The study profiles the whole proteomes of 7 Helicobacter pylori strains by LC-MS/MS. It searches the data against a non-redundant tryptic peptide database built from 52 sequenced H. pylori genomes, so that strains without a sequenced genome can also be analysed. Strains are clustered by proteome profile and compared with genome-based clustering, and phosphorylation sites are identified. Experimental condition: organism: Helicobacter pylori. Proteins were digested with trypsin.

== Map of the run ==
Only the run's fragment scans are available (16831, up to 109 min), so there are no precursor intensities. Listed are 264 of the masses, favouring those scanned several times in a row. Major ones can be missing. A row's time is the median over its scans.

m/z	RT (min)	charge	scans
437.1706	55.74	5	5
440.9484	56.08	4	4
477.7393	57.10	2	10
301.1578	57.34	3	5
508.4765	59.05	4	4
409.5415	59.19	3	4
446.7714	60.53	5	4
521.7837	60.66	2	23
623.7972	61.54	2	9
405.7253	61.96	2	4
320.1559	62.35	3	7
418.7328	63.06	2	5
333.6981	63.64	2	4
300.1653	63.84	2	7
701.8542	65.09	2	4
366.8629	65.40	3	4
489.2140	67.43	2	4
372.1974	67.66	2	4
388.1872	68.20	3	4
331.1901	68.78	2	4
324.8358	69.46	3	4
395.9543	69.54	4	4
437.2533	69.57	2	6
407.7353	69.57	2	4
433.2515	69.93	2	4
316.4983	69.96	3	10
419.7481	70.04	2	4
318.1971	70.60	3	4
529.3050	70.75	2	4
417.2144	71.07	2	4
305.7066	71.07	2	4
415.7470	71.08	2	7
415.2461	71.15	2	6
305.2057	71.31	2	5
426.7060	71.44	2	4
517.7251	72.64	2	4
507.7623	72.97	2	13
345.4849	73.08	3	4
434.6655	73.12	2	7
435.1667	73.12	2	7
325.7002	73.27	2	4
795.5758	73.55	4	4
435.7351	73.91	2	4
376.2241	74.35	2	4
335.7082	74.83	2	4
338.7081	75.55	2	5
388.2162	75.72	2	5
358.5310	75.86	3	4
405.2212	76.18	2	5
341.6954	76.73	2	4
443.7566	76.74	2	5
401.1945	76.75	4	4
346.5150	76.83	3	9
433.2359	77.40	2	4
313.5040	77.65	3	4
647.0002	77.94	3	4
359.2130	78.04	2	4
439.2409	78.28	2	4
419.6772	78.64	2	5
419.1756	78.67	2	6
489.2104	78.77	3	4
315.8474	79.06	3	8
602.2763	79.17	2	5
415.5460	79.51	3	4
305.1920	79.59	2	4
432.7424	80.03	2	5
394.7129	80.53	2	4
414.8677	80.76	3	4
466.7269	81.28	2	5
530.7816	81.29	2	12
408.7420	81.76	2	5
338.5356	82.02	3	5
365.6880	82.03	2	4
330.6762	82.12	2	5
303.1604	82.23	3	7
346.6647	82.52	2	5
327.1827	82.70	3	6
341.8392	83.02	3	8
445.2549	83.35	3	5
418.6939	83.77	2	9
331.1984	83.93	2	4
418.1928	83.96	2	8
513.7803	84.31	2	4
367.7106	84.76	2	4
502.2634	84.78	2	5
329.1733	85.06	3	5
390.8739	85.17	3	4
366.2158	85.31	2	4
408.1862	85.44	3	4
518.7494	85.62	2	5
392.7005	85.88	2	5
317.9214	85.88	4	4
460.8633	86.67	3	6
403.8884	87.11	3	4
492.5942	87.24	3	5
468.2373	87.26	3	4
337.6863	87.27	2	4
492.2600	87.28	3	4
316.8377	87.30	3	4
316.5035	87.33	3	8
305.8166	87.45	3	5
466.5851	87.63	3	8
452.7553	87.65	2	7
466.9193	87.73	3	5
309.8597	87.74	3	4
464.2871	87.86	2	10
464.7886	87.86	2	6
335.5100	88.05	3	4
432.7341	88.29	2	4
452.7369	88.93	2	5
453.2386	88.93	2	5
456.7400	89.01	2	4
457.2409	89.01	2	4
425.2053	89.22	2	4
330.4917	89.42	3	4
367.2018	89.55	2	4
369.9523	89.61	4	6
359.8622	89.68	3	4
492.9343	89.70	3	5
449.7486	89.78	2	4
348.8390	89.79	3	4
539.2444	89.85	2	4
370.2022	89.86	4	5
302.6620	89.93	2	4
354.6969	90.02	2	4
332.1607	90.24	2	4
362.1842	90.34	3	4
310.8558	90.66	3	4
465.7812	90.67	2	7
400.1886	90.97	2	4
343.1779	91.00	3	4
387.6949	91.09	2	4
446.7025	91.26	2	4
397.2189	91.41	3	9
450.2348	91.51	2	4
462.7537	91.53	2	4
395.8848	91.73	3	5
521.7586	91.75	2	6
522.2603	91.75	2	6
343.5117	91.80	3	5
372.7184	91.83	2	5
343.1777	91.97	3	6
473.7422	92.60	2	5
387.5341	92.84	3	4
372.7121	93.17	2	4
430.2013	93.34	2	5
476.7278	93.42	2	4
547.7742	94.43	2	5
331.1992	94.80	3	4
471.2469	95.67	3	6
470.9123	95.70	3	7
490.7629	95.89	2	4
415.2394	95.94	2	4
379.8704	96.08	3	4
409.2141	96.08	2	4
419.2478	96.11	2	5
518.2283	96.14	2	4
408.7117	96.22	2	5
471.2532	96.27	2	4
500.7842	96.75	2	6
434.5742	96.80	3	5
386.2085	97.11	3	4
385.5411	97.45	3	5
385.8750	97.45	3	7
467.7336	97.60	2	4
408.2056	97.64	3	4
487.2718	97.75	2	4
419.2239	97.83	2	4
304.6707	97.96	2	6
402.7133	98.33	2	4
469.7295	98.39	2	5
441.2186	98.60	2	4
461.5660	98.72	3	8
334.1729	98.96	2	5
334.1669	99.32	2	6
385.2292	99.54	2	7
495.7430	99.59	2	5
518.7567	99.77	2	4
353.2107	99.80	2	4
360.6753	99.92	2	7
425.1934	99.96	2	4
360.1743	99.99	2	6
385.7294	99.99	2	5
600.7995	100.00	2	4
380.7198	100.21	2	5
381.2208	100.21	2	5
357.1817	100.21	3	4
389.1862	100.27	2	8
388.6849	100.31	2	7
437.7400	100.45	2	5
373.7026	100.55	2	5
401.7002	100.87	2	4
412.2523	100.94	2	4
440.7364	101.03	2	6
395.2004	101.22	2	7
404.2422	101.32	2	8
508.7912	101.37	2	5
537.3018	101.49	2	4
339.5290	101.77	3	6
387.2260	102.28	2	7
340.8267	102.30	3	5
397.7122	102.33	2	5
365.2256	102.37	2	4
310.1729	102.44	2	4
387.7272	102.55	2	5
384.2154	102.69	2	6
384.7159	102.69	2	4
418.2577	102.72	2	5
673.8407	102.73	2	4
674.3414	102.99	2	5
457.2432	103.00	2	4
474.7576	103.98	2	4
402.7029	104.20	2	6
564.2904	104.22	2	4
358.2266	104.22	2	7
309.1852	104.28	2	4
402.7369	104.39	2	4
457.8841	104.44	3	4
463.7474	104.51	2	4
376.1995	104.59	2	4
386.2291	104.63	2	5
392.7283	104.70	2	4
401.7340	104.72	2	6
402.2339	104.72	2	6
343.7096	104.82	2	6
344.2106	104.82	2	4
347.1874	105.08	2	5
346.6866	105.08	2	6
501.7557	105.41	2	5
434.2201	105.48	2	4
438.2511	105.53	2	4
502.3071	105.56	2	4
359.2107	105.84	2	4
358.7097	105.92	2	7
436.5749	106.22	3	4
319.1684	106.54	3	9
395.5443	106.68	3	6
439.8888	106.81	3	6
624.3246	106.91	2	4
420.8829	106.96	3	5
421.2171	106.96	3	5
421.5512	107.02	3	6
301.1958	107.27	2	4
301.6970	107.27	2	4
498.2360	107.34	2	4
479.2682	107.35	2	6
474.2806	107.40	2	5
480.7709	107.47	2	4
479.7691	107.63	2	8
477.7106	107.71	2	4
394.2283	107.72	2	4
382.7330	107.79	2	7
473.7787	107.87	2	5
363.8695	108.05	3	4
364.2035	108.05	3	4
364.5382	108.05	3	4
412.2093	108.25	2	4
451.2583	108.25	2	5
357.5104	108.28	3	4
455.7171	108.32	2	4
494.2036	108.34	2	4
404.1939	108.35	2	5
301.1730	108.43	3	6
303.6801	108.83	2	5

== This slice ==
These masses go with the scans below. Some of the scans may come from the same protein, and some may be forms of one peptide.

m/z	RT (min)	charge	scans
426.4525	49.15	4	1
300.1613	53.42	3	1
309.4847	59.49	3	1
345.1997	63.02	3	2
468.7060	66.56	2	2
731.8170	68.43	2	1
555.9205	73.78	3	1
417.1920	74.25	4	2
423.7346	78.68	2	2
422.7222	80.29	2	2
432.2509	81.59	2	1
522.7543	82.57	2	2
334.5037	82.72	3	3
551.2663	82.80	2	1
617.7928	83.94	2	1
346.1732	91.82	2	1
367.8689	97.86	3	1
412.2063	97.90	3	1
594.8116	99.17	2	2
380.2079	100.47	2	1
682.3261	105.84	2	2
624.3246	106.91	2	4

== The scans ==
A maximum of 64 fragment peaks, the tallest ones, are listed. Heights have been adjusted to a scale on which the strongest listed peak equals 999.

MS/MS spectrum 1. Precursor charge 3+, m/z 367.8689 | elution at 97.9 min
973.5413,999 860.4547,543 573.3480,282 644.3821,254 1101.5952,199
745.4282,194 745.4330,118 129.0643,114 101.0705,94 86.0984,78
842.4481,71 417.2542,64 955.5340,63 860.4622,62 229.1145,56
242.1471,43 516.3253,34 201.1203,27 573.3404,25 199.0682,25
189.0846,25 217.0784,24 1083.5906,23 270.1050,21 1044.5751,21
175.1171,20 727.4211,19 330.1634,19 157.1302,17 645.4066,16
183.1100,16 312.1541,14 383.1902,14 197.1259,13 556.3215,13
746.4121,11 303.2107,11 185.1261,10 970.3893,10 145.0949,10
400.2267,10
Fragment annotation:
175.12 → y1 +R
303.21 → y2 +K
417.25 → y3 +N
516.33 → y4 +V
573.35 → y5 +G
644.38 → y6 +A
745.43 → y7 +T
860.45 → y8 +D
973.54 → y9 +L
1044.58 → y10 +A
129.06 → b2 +GA
242.15 → b3 +L
400.23 → y3-NH3
556.32 → y5-NH3
727.42 → y7-H2O
842.45 → y8-H2O
955.53 → y9-H2O
101.07 → a2
1101.60 → parent
185.13 → internal-AL
312.15 → internal-LDT-H2O
330.16 → internal-LDT
86.10 → immonium L/I
Sequences that fit:
- GALDTAGVNKR | 99%

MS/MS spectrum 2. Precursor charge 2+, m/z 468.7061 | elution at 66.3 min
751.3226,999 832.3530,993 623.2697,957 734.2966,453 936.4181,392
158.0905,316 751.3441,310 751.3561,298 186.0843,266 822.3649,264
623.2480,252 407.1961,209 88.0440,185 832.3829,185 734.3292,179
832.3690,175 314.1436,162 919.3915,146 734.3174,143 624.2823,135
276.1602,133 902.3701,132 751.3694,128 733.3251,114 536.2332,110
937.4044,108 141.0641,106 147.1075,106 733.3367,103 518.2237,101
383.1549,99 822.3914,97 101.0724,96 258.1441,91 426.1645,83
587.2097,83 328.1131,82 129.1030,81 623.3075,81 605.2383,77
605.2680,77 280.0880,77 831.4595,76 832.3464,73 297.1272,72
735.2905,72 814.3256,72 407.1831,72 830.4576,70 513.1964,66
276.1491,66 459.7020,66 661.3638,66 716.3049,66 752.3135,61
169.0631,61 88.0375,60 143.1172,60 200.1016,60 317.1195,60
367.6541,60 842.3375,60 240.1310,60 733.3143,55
Fragment annotation:
276.16 → y2 +EK
407.20 → y3 +M
536.23 → y4 +E
623.27 → y5 +S
751.32 → y6 +Q
822.36 → y7 +A
186.08 → b2 +NA
314.14 → b3 +Q
129.10 → y1-H2O
258.14 → y2-H2O
518.22 → y4-H2O
605.27 → y5-H2O
733.31 → y6-H2O
734.30 → y6-NH3
367.65 → y6-NH3^2
169.06 → b2-NH3
513.20 → b5-NH3
158.09 → a2
459.70 → parent-H2O^2
200.10 → internal-AQ
Sequences that fit:
- NAQSEMEK | 99%

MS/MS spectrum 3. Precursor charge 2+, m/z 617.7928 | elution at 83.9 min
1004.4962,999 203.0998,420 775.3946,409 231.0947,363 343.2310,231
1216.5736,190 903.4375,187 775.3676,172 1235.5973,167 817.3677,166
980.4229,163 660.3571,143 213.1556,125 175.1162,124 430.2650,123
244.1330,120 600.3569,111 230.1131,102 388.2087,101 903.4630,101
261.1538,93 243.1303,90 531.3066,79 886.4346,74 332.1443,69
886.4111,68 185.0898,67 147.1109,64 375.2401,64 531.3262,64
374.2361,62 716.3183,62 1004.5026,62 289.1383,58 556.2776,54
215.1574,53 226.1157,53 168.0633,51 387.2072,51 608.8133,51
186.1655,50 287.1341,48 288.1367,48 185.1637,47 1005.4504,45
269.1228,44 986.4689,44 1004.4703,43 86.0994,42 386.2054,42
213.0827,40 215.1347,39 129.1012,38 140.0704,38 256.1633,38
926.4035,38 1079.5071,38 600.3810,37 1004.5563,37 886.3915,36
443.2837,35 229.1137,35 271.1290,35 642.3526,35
Fragment annotation:
147.11 → y1 +K
343.23 → y3 +PV
430.27 → y4 +S
531.31 → y5 +T
660.36 → y6 +E
775.39 → y7 +D
903.44 → y8 +Q
1004.50 → y9 +T
231.09 → b2 +TE
332.14 → b3 +T
129.10 → y1-H2O
642.35 → y6-H2O
886.41 → y8-NH3
986.47 → y9-H2O
203.10 → a2
185.09 → internal-SP
230.11 → internal-TQ
Sequences that fit:
- TETQDETSPVK | 99%

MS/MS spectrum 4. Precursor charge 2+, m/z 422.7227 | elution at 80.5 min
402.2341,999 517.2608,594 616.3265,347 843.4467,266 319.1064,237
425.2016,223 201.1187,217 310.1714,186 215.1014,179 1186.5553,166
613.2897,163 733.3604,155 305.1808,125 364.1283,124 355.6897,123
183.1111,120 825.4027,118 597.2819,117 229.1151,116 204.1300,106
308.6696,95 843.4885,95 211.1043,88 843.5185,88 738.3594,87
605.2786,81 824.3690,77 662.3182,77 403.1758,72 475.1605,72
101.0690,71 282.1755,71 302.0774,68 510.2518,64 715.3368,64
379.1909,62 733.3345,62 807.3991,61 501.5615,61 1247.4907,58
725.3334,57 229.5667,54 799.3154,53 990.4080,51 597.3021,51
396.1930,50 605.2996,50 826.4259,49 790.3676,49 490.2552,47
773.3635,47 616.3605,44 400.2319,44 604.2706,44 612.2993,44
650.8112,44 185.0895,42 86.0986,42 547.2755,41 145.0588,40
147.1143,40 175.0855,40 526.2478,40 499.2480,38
Fragment annotation:
305.18 → y2 +TK(cam)
402.23 → y3 +P
517.26 → y4 +D
616.33 → y5 +V
308.67 → y5^2
229.12 → b2 +EV
499.25 → y4-H2O
211.10 → b2-H2O
310.17 → b3-H2O
425.20 → b4-H2O
Sequences that fit:
- EVVDPTK(cam) | 25%

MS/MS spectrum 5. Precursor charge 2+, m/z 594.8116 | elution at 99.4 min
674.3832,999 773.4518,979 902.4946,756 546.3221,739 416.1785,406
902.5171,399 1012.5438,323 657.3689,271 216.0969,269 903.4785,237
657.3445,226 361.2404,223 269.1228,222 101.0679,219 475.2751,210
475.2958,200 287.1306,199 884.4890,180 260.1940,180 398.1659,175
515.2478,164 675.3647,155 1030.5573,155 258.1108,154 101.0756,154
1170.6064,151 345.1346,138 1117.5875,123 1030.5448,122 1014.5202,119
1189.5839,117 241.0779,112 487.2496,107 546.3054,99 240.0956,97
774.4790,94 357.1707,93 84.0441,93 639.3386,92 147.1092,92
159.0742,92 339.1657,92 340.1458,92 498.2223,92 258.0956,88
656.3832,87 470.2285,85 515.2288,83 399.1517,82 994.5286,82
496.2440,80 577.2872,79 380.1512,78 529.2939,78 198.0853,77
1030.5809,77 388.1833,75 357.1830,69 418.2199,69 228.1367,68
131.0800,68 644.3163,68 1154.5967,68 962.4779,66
Fragment annotation:
260.19 → y2 +LK
361.24 → y3 +T
475.30 → y4 +N
546.32 → y5 +A
674.38 → y6 +Q
773.45 → y7 +V
902.49 → y8 +E
1030.56 → y9 +Q
1117.59 → y10 +S
159.07 → b2 +AS
287.13 → b3 +Q
416.18 → b4 +E
515.25 → b5 +V
529.29 → y5-NH3
656.38 → y6-H2O
657.34 → y6-NH3
884.49 → y8-H2O
1012.54 → y9-H2O
269.12 → b3-H2O
398.17 → b4-H2O
399.15 → b4-NH3
498.22 → b5-NH3
131.08 → a2
388.18 → a4
487.25 → a5
198.09 → internal-SQ-H2O
216.10 → internal-SQ
240.10 → internal-QE-H2O
258.11 → internal-QE
84.04 → immonium E-H2O
Sequences that fit:
- ASQEVQANTLK | 99%

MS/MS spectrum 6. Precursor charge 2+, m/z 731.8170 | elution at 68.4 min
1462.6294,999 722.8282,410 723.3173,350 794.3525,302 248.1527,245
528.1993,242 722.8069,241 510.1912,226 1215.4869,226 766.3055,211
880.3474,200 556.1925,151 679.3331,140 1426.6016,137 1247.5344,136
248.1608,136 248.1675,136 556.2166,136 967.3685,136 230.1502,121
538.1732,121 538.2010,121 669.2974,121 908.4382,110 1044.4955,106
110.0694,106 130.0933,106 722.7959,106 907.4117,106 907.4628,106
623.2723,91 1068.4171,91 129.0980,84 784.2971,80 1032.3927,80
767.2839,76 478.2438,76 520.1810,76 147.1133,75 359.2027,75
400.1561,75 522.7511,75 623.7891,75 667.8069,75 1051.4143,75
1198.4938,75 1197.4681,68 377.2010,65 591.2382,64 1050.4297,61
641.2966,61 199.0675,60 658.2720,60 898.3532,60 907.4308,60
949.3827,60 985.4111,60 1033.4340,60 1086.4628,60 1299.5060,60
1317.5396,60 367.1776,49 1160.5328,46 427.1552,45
Fragment annotation:
147.11 → y1 +K
248.16 → y2 +T
377.20 → y3 +E
478.24 → y4 +T
679.33 → y6 +NS
794.35 → y7 +D
907.43 → y8 +L
1044.50 → y9 +H
522.75 → y9^2
623.79 → y11^2 +SD
556.19 → b5
784.30 → b7 +LD
898.35 → b8 +N
1215.49 → b11 +STE
230.15 → y2-H2O
199.07 → b2-H2O
766.31 → b7-H2O
880.35 → b8-H2O
967.37 → b9-H2O
1068.42 → b10-H2O
1197.47 → b11-H2O
1299.51 → b12-NH3
722.81 → parent-H2O^2
723.32 → parent-NH3^2
1462.63 → parent
427.16 → internal-SSDH
110.07 → immonium H
Sequences that fit:
- ESSDHLDNSTETK | 99%

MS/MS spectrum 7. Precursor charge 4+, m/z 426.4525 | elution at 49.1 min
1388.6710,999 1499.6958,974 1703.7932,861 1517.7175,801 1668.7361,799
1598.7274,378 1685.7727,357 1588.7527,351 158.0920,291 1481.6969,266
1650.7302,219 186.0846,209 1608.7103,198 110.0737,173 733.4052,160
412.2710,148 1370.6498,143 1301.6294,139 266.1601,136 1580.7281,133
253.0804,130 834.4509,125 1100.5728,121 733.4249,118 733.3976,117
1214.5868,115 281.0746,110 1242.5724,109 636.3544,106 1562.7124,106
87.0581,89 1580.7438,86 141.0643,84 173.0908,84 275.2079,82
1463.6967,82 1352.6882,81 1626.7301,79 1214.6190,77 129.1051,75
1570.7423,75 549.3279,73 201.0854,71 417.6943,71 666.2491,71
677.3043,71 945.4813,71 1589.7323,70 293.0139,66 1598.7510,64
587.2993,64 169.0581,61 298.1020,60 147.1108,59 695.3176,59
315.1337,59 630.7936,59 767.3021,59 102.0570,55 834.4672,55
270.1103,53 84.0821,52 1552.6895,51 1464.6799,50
Fragment annotation:
147.11 → y1 +K
275.21 → y2 +K
412.27 → y3 +H
549.33 → y4 +H
636.35 → y5 +S
733.41 → y6 +P
834.45 → y7 +T
1100.57 → y9 +HE
1214.59 → y10 +N
1301.63 → y11 +S
1388.67 → y12 +S
1517.72 → y13 +E
1588.75 → y14 +A
186.08 → b2 +NA
315.13 → b3 +E
945.48 → y8-H2O
1370.65 → y12-H2O
1499.70 → y13-H2O
1570.74 → y14-H2O
169.06 → b2-NH3
298.10 → b3-NH3
158.09 → a2
173.09 → internal-AE-CO
201.09 → internal-AE
266.16 → internal-HK
84.08 → immonium K-NH3
110.07 → immonium H
Sequences that fit:
- NAESSNHETPSHHKK | 99%

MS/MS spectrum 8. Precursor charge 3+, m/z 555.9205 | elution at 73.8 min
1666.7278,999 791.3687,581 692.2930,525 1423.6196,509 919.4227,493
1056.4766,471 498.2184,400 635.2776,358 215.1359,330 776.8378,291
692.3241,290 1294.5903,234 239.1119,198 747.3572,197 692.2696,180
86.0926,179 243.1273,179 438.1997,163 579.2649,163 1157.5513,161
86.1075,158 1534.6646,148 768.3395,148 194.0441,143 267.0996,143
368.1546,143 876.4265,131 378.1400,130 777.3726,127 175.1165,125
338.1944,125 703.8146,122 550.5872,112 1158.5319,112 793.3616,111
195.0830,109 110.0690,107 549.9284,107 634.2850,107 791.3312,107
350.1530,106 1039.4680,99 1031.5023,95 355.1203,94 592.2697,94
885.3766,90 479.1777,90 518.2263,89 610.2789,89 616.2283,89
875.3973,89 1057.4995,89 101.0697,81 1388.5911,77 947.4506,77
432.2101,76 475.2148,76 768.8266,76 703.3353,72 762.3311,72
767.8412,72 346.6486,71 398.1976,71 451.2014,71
Fragment annotation:
175.12 → y1 +R
498.22 → y3 +C(cam)Y
635.28 → y4 +H
692.29 → y5 +G
346.65 → y5^2
791.37 → y6 +V
919.42 → y7 +Q
1056.48 → y8 +H
579.26 → y9^2 +T
1294.59 → y10 +H
1423.62 → y11 +E
475.21 → y11^3
776.84 → y12^2 +E
518.23 → y12^3
610.28 → b5
875.40 → b7 +HQ
438.20 → b7^2
1031.50 → b9 +VG
1039.47 → y8-NH3
703.81 → y11-NH3^2
1534.66 → y12-H2O
767.84 → y12-H2O^2
768.34 → y12-NH3^2
592.27 → b5-H2O
215.14 → a2
549.93 → parent-H2O^3
239.11 → internal-HT
355.12 → internal-GHC(cam)
368.15 → internal-EHT
101.07 → immonium Q
110.07 → immonium H
Sequences that fit:
- IEEHTHQVGHC(cam)YR | 99%

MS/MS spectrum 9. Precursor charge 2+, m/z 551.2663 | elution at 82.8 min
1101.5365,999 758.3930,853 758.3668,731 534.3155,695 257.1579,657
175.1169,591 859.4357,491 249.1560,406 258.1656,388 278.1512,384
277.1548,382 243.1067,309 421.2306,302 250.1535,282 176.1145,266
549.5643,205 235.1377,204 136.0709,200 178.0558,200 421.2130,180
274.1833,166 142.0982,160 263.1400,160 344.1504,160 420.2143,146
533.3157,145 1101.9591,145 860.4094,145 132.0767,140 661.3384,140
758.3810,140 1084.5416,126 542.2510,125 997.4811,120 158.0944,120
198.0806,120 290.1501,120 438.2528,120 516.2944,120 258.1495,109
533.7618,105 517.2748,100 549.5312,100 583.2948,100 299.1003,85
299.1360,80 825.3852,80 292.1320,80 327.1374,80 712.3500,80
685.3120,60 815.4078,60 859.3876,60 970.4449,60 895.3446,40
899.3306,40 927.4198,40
Fragment annotation:
175.12 → y1 +R
290.15 → y2 +D
661.34 → y6
758.38 → y7 +P
859.44 → y8 +T
243.11 → b2 +(cam)-GQ
344.15 → b3 +T
927.42 → b9
158.09 → y1-NH3
421.21 → y8-H2O^2
970.44 → y9-NH3
1101.54 → parent
Sequences that fit:
- (cam)-GQTPGNSIDR | 55%

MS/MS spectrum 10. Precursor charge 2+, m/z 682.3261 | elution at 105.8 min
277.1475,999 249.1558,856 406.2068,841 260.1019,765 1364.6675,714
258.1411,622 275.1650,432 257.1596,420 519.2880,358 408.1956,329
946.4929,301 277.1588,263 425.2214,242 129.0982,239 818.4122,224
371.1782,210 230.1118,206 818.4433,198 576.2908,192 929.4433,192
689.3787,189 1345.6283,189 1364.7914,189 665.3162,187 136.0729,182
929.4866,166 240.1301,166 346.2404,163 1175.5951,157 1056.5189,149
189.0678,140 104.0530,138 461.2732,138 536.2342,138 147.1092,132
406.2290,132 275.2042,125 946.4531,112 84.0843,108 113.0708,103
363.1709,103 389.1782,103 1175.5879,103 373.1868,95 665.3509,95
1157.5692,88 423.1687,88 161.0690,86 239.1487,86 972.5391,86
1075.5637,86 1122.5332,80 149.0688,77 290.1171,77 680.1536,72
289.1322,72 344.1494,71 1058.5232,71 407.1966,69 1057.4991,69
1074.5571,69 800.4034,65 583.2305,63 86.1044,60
Fragment annotation:
147.11 → y1 +K
275.20 → y2 +K
346.24 → y3 +A
461.27 → y4 +D
576.29 → y5 +D
689.38 → y6 +L
818.41 → y7 +E
946.49 → y8 +Q
1074.56 → y9 +Q
1175.59 → y10 +T
189.07 → b2 +GM
290.12 → b3 +T
800.40 → y7-H2O
929.44 → y8-NH3
1056.52 → y9-H2O
1057.50 → y9-NH3
1157.57 → y10-H2O
104.05 → immonium M
1075.56 → y9 M+1
Sequences that fit:
- GMTQQELDDAKK | 99%

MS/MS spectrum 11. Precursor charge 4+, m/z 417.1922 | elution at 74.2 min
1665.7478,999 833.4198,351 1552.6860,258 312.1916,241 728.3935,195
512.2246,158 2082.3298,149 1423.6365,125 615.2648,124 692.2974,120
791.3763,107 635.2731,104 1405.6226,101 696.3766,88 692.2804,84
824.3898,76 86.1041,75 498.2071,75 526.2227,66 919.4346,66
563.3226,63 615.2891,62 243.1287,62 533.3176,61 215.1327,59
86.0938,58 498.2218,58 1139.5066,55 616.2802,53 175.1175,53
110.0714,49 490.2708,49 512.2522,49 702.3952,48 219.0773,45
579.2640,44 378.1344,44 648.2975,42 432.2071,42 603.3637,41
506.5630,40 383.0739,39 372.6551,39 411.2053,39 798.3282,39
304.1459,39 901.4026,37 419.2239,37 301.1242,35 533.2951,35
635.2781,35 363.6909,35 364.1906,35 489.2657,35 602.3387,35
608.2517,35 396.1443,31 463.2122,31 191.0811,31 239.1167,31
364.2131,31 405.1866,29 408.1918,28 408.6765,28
The same neutral mass as scan 8, in a different charge state and at about the same time. The peaks in common include that scan's y1, y3, y4, y5, y6, y7, y9^2 and y11.
Fragment annotation:
175.12 → y1 +R
498.21 → y3 +C(cam)Y
635.27 → y4 +H
692.30 → y5 +G
791.38 → y6 +V
919.43 → y7 +Q
579.26 → y9^2 +TH
432.21 → y10^3 +H
1423.64 → y11 +E
1552.69 → y12 +E
1139.51 → y9-H2O
1405.62 → y11-H2O
86.09 → immonium L/I
110.07 → immonium H
Sequences that fit:
- IEEHTHQVGHC(cam)YR | 99%

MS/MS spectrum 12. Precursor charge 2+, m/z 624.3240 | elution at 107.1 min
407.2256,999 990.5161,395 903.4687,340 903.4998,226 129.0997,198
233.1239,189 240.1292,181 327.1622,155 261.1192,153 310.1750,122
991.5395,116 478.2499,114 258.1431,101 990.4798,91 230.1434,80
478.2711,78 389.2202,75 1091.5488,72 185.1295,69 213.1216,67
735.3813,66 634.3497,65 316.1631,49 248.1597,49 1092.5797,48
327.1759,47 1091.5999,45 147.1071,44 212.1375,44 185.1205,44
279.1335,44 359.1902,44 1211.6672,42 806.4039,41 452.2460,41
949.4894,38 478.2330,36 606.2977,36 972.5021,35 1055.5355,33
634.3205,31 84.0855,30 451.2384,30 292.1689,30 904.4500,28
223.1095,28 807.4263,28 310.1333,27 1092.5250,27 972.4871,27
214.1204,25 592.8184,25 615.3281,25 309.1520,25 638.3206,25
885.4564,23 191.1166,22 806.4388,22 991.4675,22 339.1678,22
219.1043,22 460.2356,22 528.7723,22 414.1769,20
Fragment annotation:
248.16 → y2 +TK
634.35 → y6
735.38 → y7 +T
806.44 → y8 +A
903.47 → y9 +P
452.25 → y9^2
990.52 → y10 +S
258.14 → b3 +AVS
885.46 → b10
359.19 → y7-H2O^2
972.50 → y10-H2O
327.16 → b4-H2O
615.33 → parent-H2O^2
Sequences that fit:
- AVSSPATGITDTK | 99%

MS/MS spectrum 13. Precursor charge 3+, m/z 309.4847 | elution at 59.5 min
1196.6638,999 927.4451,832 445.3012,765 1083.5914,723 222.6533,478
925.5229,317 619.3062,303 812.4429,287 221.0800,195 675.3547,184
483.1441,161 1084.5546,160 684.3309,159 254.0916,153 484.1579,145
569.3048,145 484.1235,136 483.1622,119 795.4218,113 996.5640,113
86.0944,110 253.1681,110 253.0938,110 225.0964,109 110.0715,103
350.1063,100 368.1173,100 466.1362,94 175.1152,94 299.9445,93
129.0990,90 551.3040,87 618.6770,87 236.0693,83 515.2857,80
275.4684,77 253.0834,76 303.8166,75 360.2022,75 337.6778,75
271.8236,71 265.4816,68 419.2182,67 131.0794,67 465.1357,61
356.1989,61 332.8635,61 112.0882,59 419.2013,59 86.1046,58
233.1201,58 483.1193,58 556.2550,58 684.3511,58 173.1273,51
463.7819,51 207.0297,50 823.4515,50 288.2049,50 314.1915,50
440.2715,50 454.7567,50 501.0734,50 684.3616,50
Fragment annotation:
175.12 → y1 +R
222.65 → y3^2 +LR
337.68 → y5^2 +DD
253.09 → b2 +DH
368.12 → b3 +D
483.14 → b4 +D
314.19 → y2-NH3
350.11 → b3-H2O
465.14 → b4-H2O
225.10 → a2
86.09 → immonium L/I
110.07 → immonium H
Sequences that fit:
- DHDDLRR | 65%

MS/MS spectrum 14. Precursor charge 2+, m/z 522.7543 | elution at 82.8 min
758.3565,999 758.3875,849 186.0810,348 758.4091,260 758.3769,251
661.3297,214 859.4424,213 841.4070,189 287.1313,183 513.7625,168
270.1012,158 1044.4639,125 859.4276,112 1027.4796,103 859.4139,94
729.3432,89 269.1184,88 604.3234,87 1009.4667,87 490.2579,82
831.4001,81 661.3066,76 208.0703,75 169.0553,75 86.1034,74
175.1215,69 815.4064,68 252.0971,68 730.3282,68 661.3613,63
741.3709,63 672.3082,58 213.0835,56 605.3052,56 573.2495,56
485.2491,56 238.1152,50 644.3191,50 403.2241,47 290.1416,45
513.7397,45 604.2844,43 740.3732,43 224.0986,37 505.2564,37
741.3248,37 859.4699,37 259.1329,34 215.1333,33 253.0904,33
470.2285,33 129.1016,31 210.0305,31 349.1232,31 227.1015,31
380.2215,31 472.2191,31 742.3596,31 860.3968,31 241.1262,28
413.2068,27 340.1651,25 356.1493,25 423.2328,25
Fragment annotation:
175.12 → y1 +R
290.14 → y2 +D
403.22 → y3 +I
490.26 → y4 +S
661.33 → y6 +GN
758.38 → y7 +P
859.43 → y8 +T
287.13 → b3 +GQT
740.37 → y7-H2O
841.41 → y8-H2O
485.25 → y9-H2O^2
269.12 → b3-H2O
513.74 → parent-H2O^2
Sequences that fit:
- GQTPGNSIDR | 99%

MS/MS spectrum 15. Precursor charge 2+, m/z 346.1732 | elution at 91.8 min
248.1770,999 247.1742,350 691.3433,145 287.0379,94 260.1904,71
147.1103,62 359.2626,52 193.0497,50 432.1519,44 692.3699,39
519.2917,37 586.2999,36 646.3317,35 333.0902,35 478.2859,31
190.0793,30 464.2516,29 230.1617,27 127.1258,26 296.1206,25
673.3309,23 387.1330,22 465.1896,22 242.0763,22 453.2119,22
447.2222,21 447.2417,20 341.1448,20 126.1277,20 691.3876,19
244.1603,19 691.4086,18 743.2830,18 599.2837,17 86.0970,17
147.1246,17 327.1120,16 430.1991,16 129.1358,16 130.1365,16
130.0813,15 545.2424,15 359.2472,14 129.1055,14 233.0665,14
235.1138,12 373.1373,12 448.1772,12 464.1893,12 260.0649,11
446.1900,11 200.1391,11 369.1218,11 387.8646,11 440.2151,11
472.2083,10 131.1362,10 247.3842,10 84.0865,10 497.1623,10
Fragment annotation: -
Sequences that fit: unidentified

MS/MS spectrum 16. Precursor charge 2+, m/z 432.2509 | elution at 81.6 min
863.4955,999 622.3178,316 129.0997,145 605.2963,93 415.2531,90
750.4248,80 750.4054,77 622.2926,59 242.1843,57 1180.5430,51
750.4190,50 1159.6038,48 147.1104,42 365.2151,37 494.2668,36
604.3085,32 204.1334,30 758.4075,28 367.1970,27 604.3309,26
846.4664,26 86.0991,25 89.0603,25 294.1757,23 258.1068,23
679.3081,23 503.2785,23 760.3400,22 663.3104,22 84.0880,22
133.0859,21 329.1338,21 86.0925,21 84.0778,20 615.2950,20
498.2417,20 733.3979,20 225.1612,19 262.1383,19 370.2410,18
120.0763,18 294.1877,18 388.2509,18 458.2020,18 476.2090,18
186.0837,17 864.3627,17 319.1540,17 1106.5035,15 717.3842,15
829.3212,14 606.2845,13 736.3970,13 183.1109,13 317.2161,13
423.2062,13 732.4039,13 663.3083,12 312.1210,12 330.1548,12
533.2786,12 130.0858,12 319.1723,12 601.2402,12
Fragment annotation:
147.11 → y1 +K
294.18 → y2 +F
365.22 → y3 +A
494.27 → y4 +E
622.32 → y5 +Q
750.42 → y6 +K
242.18 → b2 +LK
370.24 → b3 +Q
717.38 → b6 +EAF
129.10 → y1-H2O
130.09 → y1-NH3
604.31 → y5-H2O
605.30 → y5-NH3
732.40 → y6-H2O
733.40 → y6-NH3
367.20 → y6-NH3^2
225.16 → b2-NH3
863.50 → parent
476.21 → internal-QEAF
86.10 → immonium L/I
Sequences that fit:
- LKQEAFK | 99%

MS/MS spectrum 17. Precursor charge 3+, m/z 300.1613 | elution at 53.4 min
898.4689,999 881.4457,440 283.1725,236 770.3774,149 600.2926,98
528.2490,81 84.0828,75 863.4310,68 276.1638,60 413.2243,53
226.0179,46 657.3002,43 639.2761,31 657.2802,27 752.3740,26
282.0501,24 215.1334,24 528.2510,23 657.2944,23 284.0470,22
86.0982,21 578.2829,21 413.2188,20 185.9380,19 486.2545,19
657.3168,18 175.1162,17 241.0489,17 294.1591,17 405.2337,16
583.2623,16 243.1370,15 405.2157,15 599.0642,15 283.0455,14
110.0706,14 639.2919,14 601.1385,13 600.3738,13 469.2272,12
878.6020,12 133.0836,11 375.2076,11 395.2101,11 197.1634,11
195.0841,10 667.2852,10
Fragment annotation:
175.12 → y1 +R
276.16 → y2 +T
413.22 → y3 +H
528.25 → y4 +D
657.29 → y5 +E
770.38 → y6 +L
486.25 → b4
395.21 → y3-H2O
469.23 → b4-NH3
294.16 → parent-H2O^3
898.47 → parent
86.10 → immonium L/I
110.07 → immonium H
Sequences that fit:
- KLEDHTR | 99%

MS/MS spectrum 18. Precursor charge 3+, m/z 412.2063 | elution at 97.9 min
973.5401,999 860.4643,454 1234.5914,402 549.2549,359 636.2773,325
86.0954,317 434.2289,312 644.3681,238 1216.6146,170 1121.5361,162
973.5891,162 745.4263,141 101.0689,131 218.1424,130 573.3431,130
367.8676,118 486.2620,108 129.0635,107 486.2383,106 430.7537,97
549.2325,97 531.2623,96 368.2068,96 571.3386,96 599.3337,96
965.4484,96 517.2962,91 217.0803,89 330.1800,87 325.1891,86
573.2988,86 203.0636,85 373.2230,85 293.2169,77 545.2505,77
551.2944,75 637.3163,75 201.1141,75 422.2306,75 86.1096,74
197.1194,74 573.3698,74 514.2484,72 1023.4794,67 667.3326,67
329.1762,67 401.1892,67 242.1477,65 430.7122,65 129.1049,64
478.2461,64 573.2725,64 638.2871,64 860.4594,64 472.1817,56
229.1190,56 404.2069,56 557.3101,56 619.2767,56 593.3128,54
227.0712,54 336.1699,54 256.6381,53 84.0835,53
Fragment annotation:
434.23 → y4
549.25 → y5 +D
636.28 → y6 +S
1121.54 → y10
486.26 → b4
599.33 → b5 +L
329.18 → y3-H2O
86.10 → immonium L/I
Sequences that fit:
- IKEDLSDSEAK | 98%

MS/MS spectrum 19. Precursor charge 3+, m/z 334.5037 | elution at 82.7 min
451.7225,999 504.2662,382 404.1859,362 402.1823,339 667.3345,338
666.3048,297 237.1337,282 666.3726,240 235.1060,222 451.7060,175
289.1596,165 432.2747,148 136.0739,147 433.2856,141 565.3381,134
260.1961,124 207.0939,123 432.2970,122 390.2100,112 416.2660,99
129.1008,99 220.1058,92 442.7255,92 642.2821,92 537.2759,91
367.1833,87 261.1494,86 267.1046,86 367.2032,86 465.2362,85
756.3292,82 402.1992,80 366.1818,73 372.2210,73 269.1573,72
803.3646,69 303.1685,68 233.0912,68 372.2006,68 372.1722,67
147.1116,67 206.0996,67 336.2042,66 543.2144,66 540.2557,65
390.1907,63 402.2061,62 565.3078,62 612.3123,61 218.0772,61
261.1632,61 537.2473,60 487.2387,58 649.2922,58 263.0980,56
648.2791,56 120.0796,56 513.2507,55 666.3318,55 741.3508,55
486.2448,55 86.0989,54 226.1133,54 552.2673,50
Fragment annotation:
147.11 → y1 +K
261.15 → y2 +N
390.19 → y3 +E
537.28 → y4 +F
666.30 → y5 +E
803.36 → y6 +H
402.18 → y6^2
451.72 → y7^2 +V
336.20 → b3 +VVH
465.24 → b4 +E
612.31 → b5 +F
741.35 → b6 +E
129.10 → y1-H2O
649.29 → y5-NH3
442.73 → y7-H2O^2
543.21 → internal-HEFE
120.08 → immonium F
Sequences that fit:
- VVHEFENK | 99%

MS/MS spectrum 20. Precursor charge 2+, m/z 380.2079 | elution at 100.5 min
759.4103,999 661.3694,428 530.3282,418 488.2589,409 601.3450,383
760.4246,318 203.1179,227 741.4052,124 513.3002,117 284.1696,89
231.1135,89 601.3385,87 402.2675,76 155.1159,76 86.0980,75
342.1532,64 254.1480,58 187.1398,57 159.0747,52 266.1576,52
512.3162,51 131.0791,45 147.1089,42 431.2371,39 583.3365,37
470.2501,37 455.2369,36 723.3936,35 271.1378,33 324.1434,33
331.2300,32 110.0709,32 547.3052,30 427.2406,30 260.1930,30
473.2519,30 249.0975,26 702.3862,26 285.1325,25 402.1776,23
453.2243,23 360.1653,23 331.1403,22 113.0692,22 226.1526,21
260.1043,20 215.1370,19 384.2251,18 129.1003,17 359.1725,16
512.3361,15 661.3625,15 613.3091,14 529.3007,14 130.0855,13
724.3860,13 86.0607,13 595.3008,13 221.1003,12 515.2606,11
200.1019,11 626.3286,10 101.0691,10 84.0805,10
Fragment annotation:
147.11 → y1 +K
284.17 → y2 +H
431.24 → y3 +F
488.26 → y4 +G
601.35 → y5 +L
702.39 → y6 +T
159.07 → b2 +GT
613.31 → b6
129.10 → y1-H2O
130.09 → y1-NH3
266.16 → y2-H2O
470.25 → y4-H2O
254.15 → b3-H2O
595.30 → b6-H2O
131.08 → a2
759.41 → parent
342.15 → internal-GFH
455.24 → internal-LGFH
84.08 → immonium K-NH3
86.10 → immonium L/I
110.07 → immonium H
Sequences that fit:
- GTLGFHK | 99%
Likely co-fragmented peptide: VMQAALK, charge 2, m/z 380.72; its peaks: b2 231.11, y2 260.19, y3 331.23, b3 359.17, y4 402.27, y5 530.33, y6 661.36

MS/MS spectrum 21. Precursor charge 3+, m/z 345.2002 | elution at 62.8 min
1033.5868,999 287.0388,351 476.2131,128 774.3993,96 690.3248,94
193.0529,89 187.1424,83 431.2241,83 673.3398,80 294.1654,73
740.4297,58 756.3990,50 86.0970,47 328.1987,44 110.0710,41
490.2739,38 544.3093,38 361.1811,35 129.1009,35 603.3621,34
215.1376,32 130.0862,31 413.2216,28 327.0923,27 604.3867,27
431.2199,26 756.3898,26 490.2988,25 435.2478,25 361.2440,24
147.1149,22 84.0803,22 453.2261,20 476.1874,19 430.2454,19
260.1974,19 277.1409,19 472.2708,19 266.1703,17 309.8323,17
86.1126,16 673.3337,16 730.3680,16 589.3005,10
Fragment annotation:
147.11 → y1 +K
260.20 → y2 +I
361.24 → y3 +T
603.36 → y5 +LE
740.43 → y6 +H
294.17 → b2 +RH
431.22 → b3 +H
544.31 → b4 +L
673.34 → b5 +E
774.40 → b6 +T
129.10 → y1-H2O
130.09 → y1-NH3
472.27 → y4-H2O
430.25 → y7-H2O^2
277.14 → b2-NH3
413.22 → b3-H2O
756.39 → b6-H2O
435.25 → b7-H2O^2
266.17 → a2
1033.59 → parent
84.08 → immonium K-NH3
86.10 → immonium L/I
110.07 → immonium H
Sequences that fit:
- RHHLETIK | 99%

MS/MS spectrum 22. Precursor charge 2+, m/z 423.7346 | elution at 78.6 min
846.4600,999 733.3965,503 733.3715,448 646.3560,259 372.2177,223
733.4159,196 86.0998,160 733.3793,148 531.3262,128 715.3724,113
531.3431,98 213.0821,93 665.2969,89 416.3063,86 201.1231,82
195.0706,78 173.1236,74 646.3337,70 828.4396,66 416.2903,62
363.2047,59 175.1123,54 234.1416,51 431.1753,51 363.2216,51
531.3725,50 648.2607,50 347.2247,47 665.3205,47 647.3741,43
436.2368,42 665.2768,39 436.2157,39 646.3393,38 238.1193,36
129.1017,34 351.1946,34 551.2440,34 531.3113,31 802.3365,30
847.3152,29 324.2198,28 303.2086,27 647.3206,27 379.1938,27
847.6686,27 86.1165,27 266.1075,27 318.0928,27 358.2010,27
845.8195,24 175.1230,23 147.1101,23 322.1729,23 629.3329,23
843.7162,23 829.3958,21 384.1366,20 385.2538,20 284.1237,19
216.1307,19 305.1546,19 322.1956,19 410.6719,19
Fragment annotation:
303.21 → y2 +KR
416.29 → y3 +I
531.33 → y4 +D
646.36 → y5 +D
733.38 → y6 +S
201.12 → b2 +IS
431.18 → b4 +DD
629.33 → y5-NH3
715.37 → y6-H2O
846.46 → parent
Sequences that fit:
- ISDDIKR | 95%

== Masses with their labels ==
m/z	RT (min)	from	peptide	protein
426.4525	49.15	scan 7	NAESSNHETPSHHKK	a variant or close relative of rnj
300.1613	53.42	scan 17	KLEDHTR	rnj
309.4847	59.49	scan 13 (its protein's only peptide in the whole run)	DHDDLRR (uncertain)	fucTa, if the peptide is right (rests on one peptide)
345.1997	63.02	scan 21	RHHLETIK	valS
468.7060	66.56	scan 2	NAQSEMEK	porD
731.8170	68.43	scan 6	ESSDHLDNSTETK	a variant or close relative of Cag pathogenicity island protein (Q75XH1)
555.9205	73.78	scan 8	IEEHTHQVGHC(cam)YR	valS
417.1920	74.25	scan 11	IEEHTHQVGHC(cam)YR	valS
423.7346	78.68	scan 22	ISDDIKR	cagC
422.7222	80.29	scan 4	EVVDPTK(cam) (only a guess)	AHSG of Bos taurus, a contaminant, if the peptide is right
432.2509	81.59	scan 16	LKQEAFK	a variant or close relative of valS
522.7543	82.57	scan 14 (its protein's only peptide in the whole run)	GQTPGNSIDR	HNH endonuclease (A0A438PSP5) (rests on one peptide)
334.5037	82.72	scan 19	VVHEFENK	Glycosyltransferase (A0AAE7TRV9)
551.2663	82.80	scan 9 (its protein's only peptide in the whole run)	(cam)-GQTPGNSIDR (uncertain)	HNH endonuclease (A0A438PSP5), if the peptide is right (rests on one peptide)
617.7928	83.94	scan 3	TETQDETSPVK	Cag pathogenicity island protein (Q75XH1)
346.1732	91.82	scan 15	unlabelled	-
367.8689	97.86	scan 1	GALDTAGVNKR	rpsL
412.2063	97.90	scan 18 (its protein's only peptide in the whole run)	IKEDLSDSEAK	5'-3' exonuclease (A0A438ZPR3) (rests on one peptide)
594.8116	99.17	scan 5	ASQEVQANTLK	Tetratricopeptide repeat protein (A0AB73S5M3)
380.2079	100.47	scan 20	GTLGFHK	rnj
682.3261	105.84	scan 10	GMTQQELDDAKK	Insulinase family protein (A0AAE7TSN3)
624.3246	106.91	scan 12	AVSSPATGITDTK	cagC

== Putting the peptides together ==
- Scans 3 and 6: 2 peptides of Cag pathogenicity island protein (HP0527, Q75XH1) or of its close relatives.
- Scans 7, 17 and 20: 3 peptides of Ribonuclease J (rnj, P56185) or of its close relatives.
- Scans 8, 11, 16 and 21: 3 peptides of Valine--tRNA ligase (valS, P56000) or of its close relatives.
- Scans 12 and 22: 2 peptides of CagC protein (cagC, E0WJD6). These scans cover residues 29-41 and 70-76 of its 115 residues.